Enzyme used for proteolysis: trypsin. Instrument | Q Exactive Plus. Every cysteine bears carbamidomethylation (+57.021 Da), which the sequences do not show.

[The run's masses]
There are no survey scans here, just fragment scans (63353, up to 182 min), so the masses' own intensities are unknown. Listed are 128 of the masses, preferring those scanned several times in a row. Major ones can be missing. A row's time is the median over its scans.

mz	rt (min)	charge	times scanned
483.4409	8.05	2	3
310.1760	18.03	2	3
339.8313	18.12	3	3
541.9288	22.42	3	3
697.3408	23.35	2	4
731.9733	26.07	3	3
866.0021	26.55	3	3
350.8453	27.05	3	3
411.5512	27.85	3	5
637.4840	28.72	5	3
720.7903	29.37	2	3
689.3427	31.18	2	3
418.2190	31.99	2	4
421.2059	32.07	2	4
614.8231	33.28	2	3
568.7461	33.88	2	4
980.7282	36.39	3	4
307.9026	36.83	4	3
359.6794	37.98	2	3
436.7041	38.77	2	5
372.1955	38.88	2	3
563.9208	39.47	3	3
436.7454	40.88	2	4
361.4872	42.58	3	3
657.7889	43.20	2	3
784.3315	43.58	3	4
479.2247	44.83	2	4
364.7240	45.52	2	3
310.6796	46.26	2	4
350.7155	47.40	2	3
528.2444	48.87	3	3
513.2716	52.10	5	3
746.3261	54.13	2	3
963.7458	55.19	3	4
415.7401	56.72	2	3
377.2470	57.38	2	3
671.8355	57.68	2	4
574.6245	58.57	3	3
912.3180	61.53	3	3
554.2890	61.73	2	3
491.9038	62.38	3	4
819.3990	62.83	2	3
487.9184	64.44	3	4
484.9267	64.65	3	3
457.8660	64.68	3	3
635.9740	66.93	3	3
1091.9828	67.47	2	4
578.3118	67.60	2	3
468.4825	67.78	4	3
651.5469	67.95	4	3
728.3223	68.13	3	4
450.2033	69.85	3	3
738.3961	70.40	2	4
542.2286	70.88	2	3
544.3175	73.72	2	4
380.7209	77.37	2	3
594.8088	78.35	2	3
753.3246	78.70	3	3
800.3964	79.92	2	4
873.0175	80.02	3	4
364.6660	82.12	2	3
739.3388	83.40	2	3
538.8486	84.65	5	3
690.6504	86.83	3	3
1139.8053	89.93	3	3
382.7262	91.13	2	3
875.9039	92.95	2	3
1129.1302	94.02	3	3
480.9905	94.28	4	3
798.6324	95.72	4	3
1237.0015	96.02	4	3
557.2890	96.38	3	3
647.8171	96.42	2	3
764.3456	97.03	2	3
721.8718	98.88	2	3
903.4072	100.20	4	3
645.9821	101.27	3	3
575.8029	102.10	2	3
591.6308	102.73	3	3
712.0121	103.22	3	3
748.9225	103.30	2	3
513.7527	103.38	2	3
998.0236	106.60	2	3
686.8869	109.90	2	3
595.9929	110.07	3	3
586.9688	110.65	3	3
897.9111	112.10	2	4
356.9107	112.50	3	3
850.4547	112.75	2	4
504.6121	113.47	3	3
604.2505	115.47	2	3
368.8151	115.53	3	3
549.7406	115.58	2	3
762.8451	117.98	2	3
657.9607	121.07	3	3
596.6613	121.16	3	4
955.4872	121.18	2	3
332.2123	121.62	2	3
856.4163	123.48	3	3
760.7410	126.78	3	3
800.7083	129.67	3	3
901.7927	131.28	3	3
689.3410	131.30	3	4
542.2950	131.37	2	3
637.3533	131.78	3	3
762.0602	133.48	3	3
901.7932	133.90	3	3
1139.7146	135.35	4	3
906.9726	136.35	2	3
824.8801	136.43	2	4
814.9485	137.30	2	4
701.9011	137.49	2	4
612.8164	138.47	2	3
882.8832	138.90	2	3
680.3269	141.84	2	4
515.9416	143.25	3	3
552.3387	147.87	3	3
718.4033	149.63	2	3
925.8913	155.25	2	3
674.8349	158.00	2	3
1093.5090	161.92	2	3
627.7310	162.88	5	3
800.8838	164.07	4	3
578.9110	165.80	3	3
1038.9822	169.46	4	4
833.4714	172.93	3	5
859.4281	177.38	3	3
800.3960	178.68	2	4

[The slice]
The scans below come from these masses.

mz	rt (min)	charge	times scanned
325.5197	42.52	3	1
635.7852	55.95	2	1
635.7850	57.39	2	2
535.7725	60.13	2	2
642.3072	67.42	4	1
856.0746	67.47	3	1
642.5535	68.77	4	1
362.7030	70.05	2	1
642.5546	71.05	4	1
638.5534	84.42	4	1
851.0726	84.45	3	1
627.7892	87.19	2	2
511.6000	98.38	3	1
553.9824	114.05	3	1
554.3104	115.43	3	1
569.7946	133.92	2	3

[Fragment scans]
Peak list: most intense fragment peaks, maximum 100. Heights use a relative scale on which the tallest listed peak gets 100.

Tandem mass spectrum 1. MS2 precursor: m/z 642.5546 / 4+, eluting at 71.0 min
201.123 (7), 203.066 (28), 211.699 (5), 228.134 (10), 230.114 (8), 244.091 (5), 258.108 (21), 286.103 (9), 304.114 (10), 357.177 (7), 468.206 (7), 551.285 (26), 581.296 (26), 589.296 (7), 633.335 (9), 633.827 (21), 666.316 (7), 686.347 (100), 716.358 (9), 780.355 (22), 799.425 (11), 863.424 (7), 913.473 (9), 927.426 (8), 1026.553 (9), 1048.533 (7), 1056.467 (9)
Proposed peptide: SDTVASLHTEKNEVEFNN(+0.98)GM(+15.99)TVK
Assignment confidence: good
Runners-up: -
Peak labels: b2 (203.066) | b3-H2O (286.103) | b3 (304.114) | y5 (551.285) | y6 (666.316) | y7-CH4SO (716.358) | y7 (780.355) | y8-CH4SO (863.424) | y8 (927.426) | y9 (1056.467)

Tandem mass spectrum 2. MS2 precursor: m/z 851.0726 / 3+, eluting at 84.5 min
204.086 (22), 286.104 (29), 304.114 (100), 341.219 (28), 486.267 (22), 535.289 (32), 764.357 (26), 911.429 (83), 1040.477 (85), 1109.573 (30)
Against scan 1, this peptide measures about 15.99 Da lighter. Recurring here: scan 1's b3. Shifted by that mass: that scan's y5 to 535.289, y7 to 764.357, y8 to 911.429, y9 to 1040.477.
Proposed peptide: SDTVASLHTEKNEVEFNN(+0.98)GMTVK
Assignment confidence: tentative
Runners-up: -
Peak labels: b3-H2O (286.104) | b3 (304.114) | y5 (535.289) | y7 (764.357) | y8 (911.429) | y9 (1040.477)

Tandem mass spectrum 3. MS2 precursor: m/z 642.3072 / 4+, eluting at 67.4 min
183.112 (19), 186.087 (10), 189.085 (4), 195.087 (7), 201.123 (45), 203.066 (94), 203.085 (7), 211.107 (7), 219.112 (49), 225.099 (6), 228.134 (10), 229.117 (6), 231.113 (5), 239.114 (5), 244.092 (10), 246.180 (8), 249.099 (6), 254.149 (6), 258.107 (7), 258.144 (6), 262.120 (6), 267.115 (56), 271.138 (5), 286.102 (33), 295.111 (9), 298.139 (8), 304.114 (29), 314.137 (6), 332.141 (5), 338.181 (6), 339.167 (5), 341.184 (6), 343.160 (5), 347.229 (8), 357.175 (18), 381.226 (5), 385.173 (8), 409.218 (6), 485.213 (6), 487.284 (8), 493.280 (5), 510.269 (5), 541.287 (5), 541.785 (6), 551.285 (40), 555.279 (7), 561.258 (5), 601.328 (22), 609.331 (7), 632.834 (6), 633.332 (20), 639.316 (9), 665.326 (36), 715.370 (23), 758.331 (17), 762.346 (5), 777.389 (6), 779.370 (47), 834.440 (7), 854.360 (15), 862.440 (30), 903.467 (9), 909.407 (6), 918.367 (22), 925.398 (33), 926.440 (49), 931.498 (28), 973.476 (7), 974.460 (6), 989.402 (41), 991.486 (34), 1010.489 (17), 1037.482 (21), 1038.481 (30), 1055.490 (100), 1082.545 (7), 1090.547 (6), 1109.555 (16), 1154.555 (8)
Against scan 1, this peptide measures about 0.99 Da lighter. Recurring here: that scan's b2, b3 and y5. Moved by the same mass: that scan's y6 to 665.326, y7 to 779.370, y8 to 926.440, y9 to 1055.490.
Proposed peptide: SDTVASLHTEKNEVEFNNGM(+15.99)TVK
Assignment confidence: firm
Runners-up: -
Peak labels: b2 (203.066) | y2 (246.180) | VAS internal (258.144) | b3-H2O (286.102) | b3 (304.114) | SLH internal (338.181) | NEV internal (343.160) | y3 (347.229) | b4-H2O (385.173) | ASLH internal (409.218) | y5-CH4SO (487.284) | y5 (551.285) | b6 (561.258) | y6-CH4SO (601.328) | y6 (665.326) | y7-CH4SO (715.370) | y7-NH3 (762.346) | y7 (779.370) | y8-CH4SO (862.440) | y8-NH3 (909.407) | y8 (926.440) | y9-CH4SO (991.486) | y9-H2O (1037.482) | y18-NH3++ (1038.481) | y9 (1055.490) | y10-CH4SO (1090.547) | y10 (1154.555)

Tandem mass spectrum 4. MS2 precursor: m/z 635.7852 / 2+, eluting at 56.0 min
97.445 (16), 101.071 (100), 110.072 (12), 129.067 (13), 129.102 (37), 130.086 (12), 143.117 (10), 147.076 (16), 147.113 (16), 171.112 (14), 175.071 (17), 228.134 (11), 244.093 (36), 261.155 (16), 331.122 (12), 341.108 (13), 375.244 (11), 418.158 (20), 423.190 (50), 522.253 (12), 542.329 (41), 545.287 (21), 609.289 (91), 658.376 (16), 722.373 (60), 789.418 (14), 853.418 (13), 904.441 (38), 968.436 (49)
Proposed peptide: SSQDMLSVM(+15.99)EK
Assignment confidence: firm
Runners-up: -
Peak labels: immonium Q (101.071) | y1-H2O (129.102) | y1-NH3 (130.086) | a2 (147.076) | y1 (147.113) | b2 (175.071) | QD internal (244.093) | SQD internal (331.122) | b4 (418.158) | y3 (423.190) | y4 (522.253) | y5-CH4SO (545.287) | y5 (609.289) | y6-CH4SO (658.376) | y6 (722.373) | y7-CH4SO (789.418) | y7 (853.418) | y8-CH4SO (904.441) | y8 (968.436)

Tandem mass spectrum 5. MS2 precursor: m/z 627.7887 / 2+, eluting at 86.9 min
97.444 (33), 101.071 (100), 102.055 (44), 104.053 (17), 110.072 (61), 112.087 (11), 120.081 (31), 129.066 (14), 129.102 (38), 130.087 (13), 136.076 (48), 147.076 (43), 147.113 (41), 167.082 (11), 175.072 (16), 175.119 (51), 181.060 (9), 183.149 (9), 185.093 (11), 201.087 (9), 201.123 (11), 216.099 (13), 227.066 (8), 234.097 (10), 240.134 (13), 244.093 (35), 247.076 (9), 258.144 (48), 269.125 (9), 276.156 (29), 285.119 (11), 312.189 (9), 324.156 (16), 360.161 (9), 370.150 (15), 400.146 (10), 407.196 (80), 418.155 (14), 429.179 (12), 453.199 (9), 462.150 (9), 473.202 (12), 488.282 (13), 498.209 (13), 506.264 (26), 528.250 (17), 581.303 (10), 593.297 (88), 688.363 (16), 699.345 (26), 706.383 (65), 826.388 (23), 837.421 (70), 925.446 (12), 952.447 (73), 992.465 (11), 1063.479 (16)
Relative to scan 4, this peptide measures about 15.99 Da lighter. Recurring here: scan 4's b2, b4 and y1. Shifted by that mass: that scan's y3 to 407.196, y4 to 506.264, y5 to 593.297, y6 to 706.383, y7 to 837.421.
Proposed peptide: SSQDMLSVMEK
Assignment confidence: firm
Runners-up: -
Peak labels: immonium Q (101.071) | immonium E (102.055) | immonium M (104.053) | y1-H2O (129.102) | y1-NH3 (130.087) | a2 (147.076) | y1 (147.113) | b2 (175.072) | LS internal (201.123) | SQ internal (216.099) | QD internal (244.093) | DM internal (247.076) | y2-H2O (258.144) | y2 (276.156) | b3-H2O (285.119) | DML internal (360.161) | b4-H2O (400.146) | y3 (407.196) | b4 (418.155) | y4 (506.264) | y5 (593.297) | y6-H2O (688.363) | y6 (706.383) | y7 (837.421) | y8 (952.447) | y9-NH3 (1063.479)

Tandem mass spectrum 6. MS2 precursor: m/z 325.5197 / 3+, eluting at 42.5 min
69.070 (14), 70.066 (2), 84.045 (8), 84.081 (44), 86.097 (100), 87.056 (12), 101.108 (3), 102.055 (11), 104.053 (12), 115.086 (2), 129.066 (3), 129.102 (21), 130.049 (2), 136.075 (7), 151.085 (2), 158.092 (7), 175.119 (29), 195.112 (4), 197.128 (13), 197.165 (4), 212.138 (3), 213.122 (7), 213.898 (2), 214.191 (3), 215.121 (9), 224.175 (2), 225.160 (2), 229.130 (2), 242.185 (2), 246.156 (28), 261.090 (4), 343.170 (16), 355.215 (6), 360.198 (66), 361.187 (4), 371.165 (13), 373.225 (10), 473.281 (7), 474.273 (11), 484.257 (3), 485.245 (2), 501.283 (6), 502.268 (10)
Proposed peptide: KIMEINAR
Assignment confidence: firm
Runners-up: -
Peak labels: immonium E-H2O (84.045) | immonium K-NH3 (84.081) | immonium L/I (86.097) | immonium N (87.056) | a1 (101.108) | immonium E (102.055) | immonium M (104.053) | y1-NH3 (158.092) | y1 (175.119) | a2 (214.191) | b2-H2O (224.175) | b2-NH3 (225.160) | y2-NH3 (229.130) | b2 (242.185) | y2 (246.156) | ME internal (261.090) | y3-NH3 (343.170) | b3-H2O (355.215) | y3 (360.198) | b3 (373.225) | y4 (473.281) | a4 (474.273) | b4-H2O (484.257) | b4-NH3 (485.245) | b4 (502.268)

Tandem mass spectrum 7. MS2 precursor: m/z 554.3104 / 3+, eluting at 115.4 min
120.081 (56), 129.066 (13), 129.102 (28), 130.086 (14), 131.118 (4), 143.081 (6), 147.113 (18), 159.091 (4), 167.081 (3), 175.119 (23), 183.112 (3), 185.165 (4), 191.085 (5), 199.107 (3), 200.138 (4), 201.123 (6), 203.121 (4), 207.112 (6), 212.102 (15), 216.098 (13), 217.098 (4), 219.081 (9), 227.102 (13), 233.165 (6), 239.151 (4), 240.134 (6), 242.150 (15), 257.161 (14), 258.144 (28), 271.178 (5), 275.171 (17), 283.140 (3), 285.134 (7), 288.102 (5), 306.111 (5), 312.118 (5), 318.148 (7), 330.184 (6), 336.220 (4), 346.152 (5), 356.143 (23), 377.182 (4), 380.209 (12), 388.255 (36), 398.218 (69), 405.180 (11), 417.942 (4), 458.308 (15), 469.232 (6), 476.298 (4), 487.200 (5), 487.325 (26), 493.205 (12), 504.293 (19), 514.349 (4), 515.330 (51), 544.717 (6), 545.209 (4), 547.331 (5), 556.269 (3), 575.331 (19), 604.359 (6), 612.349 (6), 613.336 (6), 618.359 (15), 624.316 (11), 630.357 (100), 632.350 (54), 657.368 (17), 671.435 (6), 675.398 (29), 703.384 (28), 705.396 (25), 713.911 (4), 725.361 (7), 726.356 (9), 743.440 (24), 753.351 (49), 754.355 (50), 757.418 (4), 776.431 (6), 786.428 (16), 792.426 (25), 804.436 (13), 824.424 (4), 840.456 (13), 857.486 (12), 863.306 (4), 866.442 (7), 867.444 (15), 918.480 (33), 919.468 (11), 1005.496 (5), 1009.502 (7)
Proposed peptide: RFSLAGATNLN(+0.98)GGLLR
Assignment confidence: firm
Runners-up: -
Peak labels: immonium F (120.081) | y1 (175.119) | LAG internal (242.150) | y2-NH3 (271.178) | y4 (458.308) | a4 (476.298) | b4 (504.293) | y5 (515.330) | a5 (547.331) | b5 (575.331) | a6 (604.359) | y6-NH3 (613.336) | y6 (630.357) | b6 (632.350) | a7 (675.398) | b7 (703.384) | y7 (743.440) | b8-H2O (786.428) | b8 (804.436) | y8-NH3 (840.456) | y8 (857.486) | b9 (918.480)

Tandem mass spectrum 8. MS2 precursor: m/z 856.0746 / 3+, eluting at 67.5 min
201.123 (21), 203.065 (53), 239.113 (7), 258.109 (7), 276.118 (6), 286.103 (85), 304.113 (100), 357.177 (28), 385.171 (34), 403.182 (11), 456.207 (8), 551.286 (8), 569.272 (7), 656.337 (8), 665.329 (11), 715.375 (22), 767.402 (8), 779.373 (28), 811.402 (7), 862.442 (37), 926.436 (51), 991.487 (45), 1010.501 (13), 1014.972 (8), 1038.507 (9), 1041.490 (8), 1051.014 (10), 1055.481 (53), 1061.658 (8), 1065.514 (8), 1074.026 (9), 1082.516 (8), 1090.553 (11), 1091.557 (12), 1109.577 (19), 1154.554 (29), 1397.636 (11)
Same neutral mass as scan 3, in a different charge state and at about the same time. Recurring here: scan 3's b2, b3, y5, y6, y7, y8, y9 and y10.
Proposed peptide: SDTVASLHTEKNEVEFNNGM(+15.99)TVK
Assignment confidence: firm
Runners-up: -
Peak labels: TV internal (201.123) | b2 (203.065) | HT internal (239.113) | a3 (276.118) | b3-H2O (286.103) | b3 (304.113) | b4-H2O (385.171) | b4 (403.182) | b5-H2O (456.207) | y5 (551.286) | y10-NH3++ (569.272) | b7-H2O (656.337) | y6 (665.329) | y7-CH4SO (715.375) | y7 (779.373) | b8 (811.402) | y8-CH4SO (862.442) | y8 (926.436) | y9-CH4SO (991.487) | y18-NH3++ (1038.507) | b10 (1041.490) | y9 (1055.481) | y19-NH3++ (1074.026) | y19++ (1082.516) | y10-CH4SO (1090.553) | y10-CH4SO isotope (1091.557) | y10 (1154.554) | y12 (1397.636)

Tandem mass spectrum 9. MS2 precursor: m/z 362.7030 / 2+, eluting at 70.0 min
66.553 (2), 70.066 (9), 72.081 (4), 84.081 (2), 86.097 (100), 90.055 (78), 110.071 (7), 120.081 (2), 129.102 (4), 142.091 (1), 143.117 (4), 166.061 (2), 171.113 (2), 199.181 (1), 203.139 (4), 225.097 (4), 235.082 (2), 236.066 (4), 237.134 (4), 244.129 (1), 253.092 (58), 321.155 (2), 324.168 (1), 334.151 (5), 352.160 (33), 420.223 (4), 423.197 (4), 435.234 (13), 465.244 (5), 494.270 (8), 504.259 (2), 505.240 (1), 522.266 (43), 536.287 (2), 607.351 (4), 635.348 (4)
Proposed peptide: DHVLGLA
Assignment confidence: good
Runners-up: -
Peak labels: immonium V (72.081) | immonium L/I (86.097) | y1 (90.055) | immonium H (110.071) | LG-CO internal (143.117) | LG internal (171.113) | y2 (203.139) | a2 (225.097) | b2-H2O (235.082) | HV internal (237.134) | b2 (253.092) | a3 (324.168) | b3-H2O (334.151) | b3 (352.160) | b4 (465.244) | a5 (494.270) | b5-H2O (504.259) | b5 (522.266) | a6 (607.351) | b6 (635.348)

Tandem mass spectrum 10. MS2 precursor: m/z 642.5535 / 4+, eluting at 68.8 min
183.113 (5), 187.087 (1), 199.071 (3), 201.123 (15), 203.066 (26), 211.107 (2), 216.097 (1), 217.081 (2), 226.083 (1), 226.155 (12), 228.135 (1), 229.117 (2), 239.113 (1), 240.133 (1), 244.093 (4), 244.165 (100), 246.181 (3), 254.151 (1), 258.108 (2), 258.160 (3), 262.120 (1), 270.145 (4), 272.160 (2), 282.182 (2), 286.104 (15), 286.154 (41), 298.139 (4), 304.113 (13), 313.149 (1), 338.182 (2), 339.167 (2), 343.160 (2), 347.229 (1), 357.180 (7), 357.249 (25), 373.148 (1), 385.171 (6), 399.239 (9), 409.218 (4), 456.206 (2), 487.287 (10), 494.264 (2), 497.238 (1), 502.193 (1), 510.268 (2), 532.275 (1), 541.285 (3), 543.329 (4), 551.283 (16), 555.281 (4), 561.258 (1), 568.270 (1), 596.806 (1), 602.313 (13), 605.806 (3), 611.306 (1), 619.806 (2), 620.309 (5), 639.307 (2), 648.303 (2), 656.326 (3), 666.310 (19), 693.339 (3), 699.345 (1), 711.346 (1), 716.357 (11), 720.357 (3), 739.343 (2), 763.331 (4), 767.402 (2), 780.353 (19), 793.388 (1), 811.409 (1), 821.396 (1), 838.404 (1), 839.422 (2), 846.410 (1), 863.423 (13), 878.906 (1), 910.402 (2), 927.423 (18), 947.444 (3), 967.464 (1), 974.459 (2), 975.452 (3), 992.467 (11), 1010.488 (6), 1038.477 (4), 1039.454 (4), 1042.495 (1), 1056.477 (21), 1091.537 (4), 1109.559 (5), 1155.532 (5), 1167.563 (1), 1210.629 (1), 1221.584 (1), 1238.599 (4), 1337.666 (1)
The same precursor as scan 1, but 2 min earlier. Recurring here: scan 1's b2, b3, y5, y6, y7 and y8.
Proposed peptide: SDTVASLHTEKNEVEFNN(+0.98)GM(+15.99)TVK
Assignment confidence: firm
Runners-up: -
Peak labels: b2 (203.066) | y2 (246.181) | TVA-H2O internal (254.151) | TVA internal (272.160) | b3-H2O (286.104) | b3 (304.113) | SLH internal (338.182) | NEV internal (343.160) | y3 (347.229) | b4-H2O (385.171) | ASLH internal (409.218) | b5-H2O (456.206) | y5-CH4SO (487.287) | y4 (494.264) | y5 (551.283) | y6-CH4SO (602.313) | y6-H2O (648.303) | b7-H2O (656.326) | y6 (666.310) | y7-CH4SO (716.357) | y7-NH3 (763.331) | y7 (780.353) | b8-H2O (793.388) | y8-CH4SO (863.423) | y15++ (878.906) | y8-NH3 (910.402) | y8 (927.423) | y9-CH4SO (992.467) | y10-CH4SO (1091.537) | y10 (1155.532)

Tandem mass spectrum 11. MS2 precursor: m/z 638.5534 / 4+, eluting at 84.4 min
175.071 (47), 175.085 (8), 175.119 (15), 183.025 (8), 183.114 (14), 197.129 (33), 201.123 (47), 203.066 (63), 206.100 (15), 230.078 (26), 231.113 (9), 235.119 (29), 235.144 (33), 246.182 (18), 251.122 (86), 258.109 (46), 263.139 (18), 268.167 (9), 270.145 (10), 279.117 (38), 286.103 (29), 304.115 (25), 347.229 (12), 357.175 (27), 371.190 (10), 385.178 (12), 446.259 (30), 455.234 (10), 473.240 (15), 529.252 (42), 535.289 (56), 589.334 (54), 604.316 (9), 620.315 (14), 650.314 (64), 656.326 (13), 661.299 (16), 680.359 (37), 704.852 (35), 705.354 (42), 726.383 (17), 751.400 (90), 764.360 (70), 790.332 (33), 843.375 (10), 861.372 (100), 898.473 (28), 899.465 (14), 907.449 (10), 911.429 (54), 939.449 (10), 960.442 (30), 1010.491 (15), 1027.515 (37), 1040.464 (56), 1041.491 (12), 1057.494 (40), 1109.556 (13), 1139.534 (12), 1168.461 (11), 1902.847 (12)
Against scan 10, the neutral mass is about 16.00 Da lighter. The peaks in common include scan 10's b2, b3, y2 and y3. Moved by the same mass: scan 10's y5 to 535.289, y6 to 650.314, y7 to 764.360, y8 to 911.429, y10 to 1139.534.
Proposed peptide: SDTVASLHTEKNEVEFNN(+0.98)GMTVK
Assignment confidence: firm
Runners-up: -
Peak labels: a2 (175.071) | b2 (203.066) | y2 (246.182) | b3-H2O (286.103) | b3 (304.115) | y3 (347.229) | b4-H2O (385.178) | y5 (535.289) | y6 (650.314) | b7-H2O (656.326) | y7 (764.360) | y8 (911.429) | y16++ (939.449) | y9 (1040.464) | b10 (1041.491) | y10 (1139.534)

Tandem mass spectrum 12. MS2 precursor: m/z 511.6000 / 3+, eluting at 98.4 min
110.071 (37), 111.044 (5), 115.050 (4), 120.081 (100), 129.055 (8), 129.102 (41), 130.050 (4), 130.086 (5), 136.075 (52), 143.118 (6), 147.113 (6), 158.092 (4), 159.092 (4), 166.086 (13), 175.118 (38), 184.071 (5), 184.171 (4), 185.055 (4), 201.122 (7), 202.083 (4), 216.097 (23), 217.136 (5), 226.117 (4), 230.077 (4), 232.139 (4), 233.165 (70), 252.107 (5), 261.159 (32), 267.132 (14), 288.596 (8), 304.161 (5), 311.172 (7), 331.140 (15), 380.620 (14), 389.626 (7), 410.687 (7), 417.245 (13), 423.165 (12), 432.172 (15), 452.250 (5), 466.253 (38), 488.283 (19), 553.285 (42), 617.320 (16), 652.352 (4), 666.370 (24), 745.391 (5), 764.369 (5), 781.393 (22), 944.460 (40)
Proposed peptide: LFLSQYDISPHGR
Assignment confidence: firm
Runners-up: -
Peak labels: immonium H (110.071) | immonium F (120.081) | immonium Y (136.075) | y1-NH3 (158.092) | y1 (175.118) | LS internal (201.122) | SQ internal (216.097) | y2 (232.139) | a2 (233.165) | b2 (261.159) | y4 (466.253) | y5 (553.285) | y6 (666.370) | y7-NH3 (764.369) | y7 (781.393) | y8 (944.460)

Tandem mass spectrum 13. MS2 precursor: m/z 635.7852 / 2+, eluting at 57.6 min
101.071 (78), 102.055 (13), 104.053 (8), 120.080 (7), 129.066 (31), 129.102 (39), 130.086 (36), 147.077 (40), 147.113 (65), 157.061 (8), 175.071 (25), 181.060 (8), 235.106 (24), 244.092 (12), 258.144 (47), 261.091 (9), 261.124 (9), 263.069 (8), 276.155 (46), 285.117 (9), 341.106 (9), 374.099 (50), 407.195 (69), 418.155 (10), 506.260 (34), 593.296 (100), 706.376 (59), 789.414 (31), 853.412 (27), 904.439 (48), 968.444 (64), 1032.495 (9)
The same precursor as scan 4, but 2 min later. A modification may sit on another residue here, which would move the fragments between the two sites. The peaks in common include that scan's b2, b4, y1, y7 and y8.
Proposed peptide: SSQDM(+15.99)LSVMEK
Assignment confidence: firm
Runners-up: -
Peak labels: immonium Q (101.071) | immonium E (102.055) | immonium M (104.053) | y1-H2O (129.102) | y1-NH3 (130.086) | a2 (147.077) | y1 (147.113) | b2-H2O (157.061) | b2 (175.071) | QD internal (244.092) | y2-H2O (258.144) | ME internal (261.091) | M(+15.99)L internal (261.124) | DM(+15.99) internal (263.069) | y2 (276.155) | b3-H2O (285.117) | y3 (407.195) | b4 (418.155) | y4 (506.260) | y5 (593.296) | y6 (706.376) | y7-CH4SO (789.414) | y7 (853.412) | y8-CH4SO (904.439) | y8 (968.444) | y9-CH4SO (1032.495)

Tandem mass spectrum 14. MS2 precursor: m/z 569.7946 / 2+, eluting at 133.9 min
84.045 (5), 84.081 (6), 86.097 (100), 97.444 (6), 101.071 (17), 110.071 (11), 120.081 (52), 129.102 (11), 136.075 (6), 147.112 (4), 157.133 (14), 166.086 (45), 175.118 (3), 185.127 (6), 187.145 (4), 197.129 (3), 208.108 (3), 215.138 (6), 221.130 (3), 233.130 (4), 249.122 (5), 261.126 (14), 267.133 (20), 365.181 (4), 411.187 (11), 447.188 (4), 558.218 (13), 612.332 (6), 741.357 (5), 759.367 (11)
Proposed peptide: LAQGELM(+15.99)ITF
Assignment confidence: firm
Runners-up: -
Peak labels: immonium E-H2O (84.045) | immonium L/I (86.097) | immonium Q (101.071) | immonium F (120.081) | a2 (157.133) | y1 (166.086) | b2 (185.127) | IT-CO internal (187.145) | IT-H2O internal (197.129) | IT internal (215.138) | LM(+15.99)-CO internal (233.130) | y2-H2O (249.122) | LM(+15.99) internal (261.126) | y2 (267.133) | GELM(+15.99) internal (447.188) | b6 (612.332) | b7-H2O (741.357) | b7 (759.367)

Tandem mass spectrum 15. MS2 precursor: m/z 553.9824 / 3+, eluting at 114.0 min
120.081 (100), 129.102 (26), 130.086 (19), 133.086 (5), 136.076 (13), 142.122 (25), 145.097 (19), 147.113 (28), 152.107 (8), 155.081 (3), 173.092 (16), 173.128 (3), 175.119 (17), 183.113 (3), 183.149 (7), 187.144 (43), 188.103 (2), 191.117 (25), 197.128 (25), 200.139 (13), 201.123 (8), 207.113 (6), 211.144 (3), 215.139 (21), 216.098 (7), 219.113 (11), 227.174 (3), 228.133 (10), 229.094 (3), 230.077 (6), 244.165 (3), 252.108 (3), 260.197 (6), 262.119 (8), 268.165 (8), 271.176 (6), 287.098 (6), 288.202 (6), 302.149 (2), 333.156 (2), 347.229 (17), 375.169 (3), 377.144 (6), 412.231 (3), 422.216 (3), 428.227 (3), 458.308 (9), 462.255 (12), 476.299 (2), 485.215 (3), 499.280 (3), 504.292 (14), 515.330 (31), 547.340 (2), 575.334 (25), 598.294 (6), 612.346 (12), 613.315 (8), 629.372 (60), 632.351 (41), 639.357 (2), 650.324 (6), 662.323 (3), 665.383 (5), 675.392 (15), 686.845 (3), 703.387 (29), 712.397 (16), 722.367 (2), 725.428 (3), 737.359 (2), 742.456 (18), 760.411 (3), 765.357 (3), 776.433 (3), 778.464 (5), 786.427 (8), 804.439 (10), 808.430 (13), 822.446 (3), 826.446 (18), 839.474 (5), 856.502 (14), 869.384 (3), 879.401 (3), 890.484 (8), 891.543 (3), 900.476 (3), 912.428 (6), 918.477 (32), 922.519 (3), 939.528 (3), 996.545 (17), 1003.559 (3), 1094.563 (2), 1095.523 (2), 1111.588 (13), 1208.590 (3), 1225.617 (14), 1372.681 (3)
Against scan 7, this peptide measures about 0.98 Da lighter. The peaks in common include scan 7's b5, b6, b7, b8, b9, y1, y4 and y5. Moved by the same mass: scan 7's y6 to 629.372, y7 to 742.456, y8 to 856.502.
Proposed peptide: RFSLAGATNLNGGLLR
Assignment confidence: firm
Runners-up: -
Peak labels: immonium F (120.081) | AT-CO internal (145.097) | AT-H2O internal (155.081) | AT internal (173.092) | SL-CO internal (173.128) | y1 (175.119) | SL-H2O internal (183.113) | TN-CO internal (188.103) | NL-CO internal (200.139) | SL internal (201.123) | TN internal (216.098) | LL internal (227.174) | NL internal (228.133) | NGG internal (229.094) | y2-NH3 (271.176) | y2 (288.202) | y4 (458.308) | a4 (476.299) | b4 (504.292) | y5 (515.330) | b5 (575.334) | y6-NH3 (612.346) | y6 (629.372) | b6 (632.351) | a7 (675.392) | b7 (703.387) | y7-NH3 (725.428) | y7 (742.456) | b8-H2O (786.427) | b8 (804.439) | y8-NH3 (839.474) | y8 (856.502) | a9 (890.484) | b9-H2O (900.476) | b9 (918.477) | y9-H2O (939.528)

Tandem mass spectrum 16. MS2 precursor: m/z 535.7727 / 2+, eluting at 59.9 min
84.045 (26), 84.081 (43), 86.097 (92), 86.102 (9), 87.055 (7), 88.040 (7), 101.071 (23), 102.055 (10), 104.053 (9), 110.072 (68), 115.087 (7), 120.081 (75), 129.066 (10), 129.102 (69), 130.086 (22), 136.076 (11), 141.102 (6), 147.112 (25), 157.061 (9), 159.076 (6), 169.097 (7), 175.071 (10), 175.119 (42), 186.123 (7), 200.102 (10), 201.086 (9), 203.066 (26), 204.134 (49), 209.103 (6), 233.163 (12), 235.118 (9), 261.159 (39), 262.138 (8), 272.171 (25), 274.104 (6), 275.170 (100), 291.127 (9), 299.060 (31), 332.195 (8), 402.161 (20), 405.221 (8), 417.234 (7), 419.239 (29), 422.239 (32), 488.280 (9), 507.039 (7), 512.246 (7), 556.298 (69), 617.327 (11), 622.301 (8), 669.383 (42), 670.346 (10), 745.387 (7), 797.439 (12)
Proposed peptide: SDAQIHFPR
Assignment confidence: firm
Runners-up: -
Peak labels: immonium Q-NH3 (84.045) | immonium L/I (86.097) | immonium D (88.040) | immonium Q (101.071) | immonium H (110.072) | immonium F (120.081) | a2 (175.071) | y1 (175.119) | AQ internal (200.102) | b2 (203.066) | y2 (272.171) | b3 (274.104) | b4 (402.161) | y3 (419.239) | y4 (556.298) | y5 (669.383) | y6 (797.439)

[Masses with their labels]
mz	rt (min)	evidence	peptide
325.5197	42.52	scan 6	KIMEINAR
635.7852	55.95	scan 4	SSQDMLSVM(+15.99)EK
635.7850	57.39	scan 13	SSQDM(+15.99)LSVMEK
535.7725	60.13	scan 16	SDAQIHFPR
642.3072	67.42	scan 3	SDTVASLHTEKNEVEFNNGM(+15.99)TVK
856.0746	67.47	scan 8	SDTVASLHTEKNEVEFNNGM(+15.99)TVK
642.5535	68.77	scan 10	SDTVASLHTEKNEVEFNN(+0.98)GM(+15.99)TVK
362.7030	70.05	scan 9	DHVLGLA
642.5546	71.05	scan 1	SDTVASLHTEKNEVEFNN(+0.98)GM(+15.99)TVK
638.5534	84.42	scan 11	SDTVASLHTEKNEVEFNN(+0.98)GMTVK
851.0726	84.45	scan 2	SDTVASLHTEKNEVEFNN(+0.98)GMTVK (uncertain)
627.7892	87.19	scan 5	SSQDMLSVMEK
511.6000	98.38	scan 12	LFLSQYDISPHGR
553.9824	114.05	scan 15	RFSLAGATNLNGGLLR
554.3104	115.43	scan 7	RFSLAGATNLN(+0.98)GGLLR
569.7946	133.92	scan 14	LAQGELM(+15.99)ITF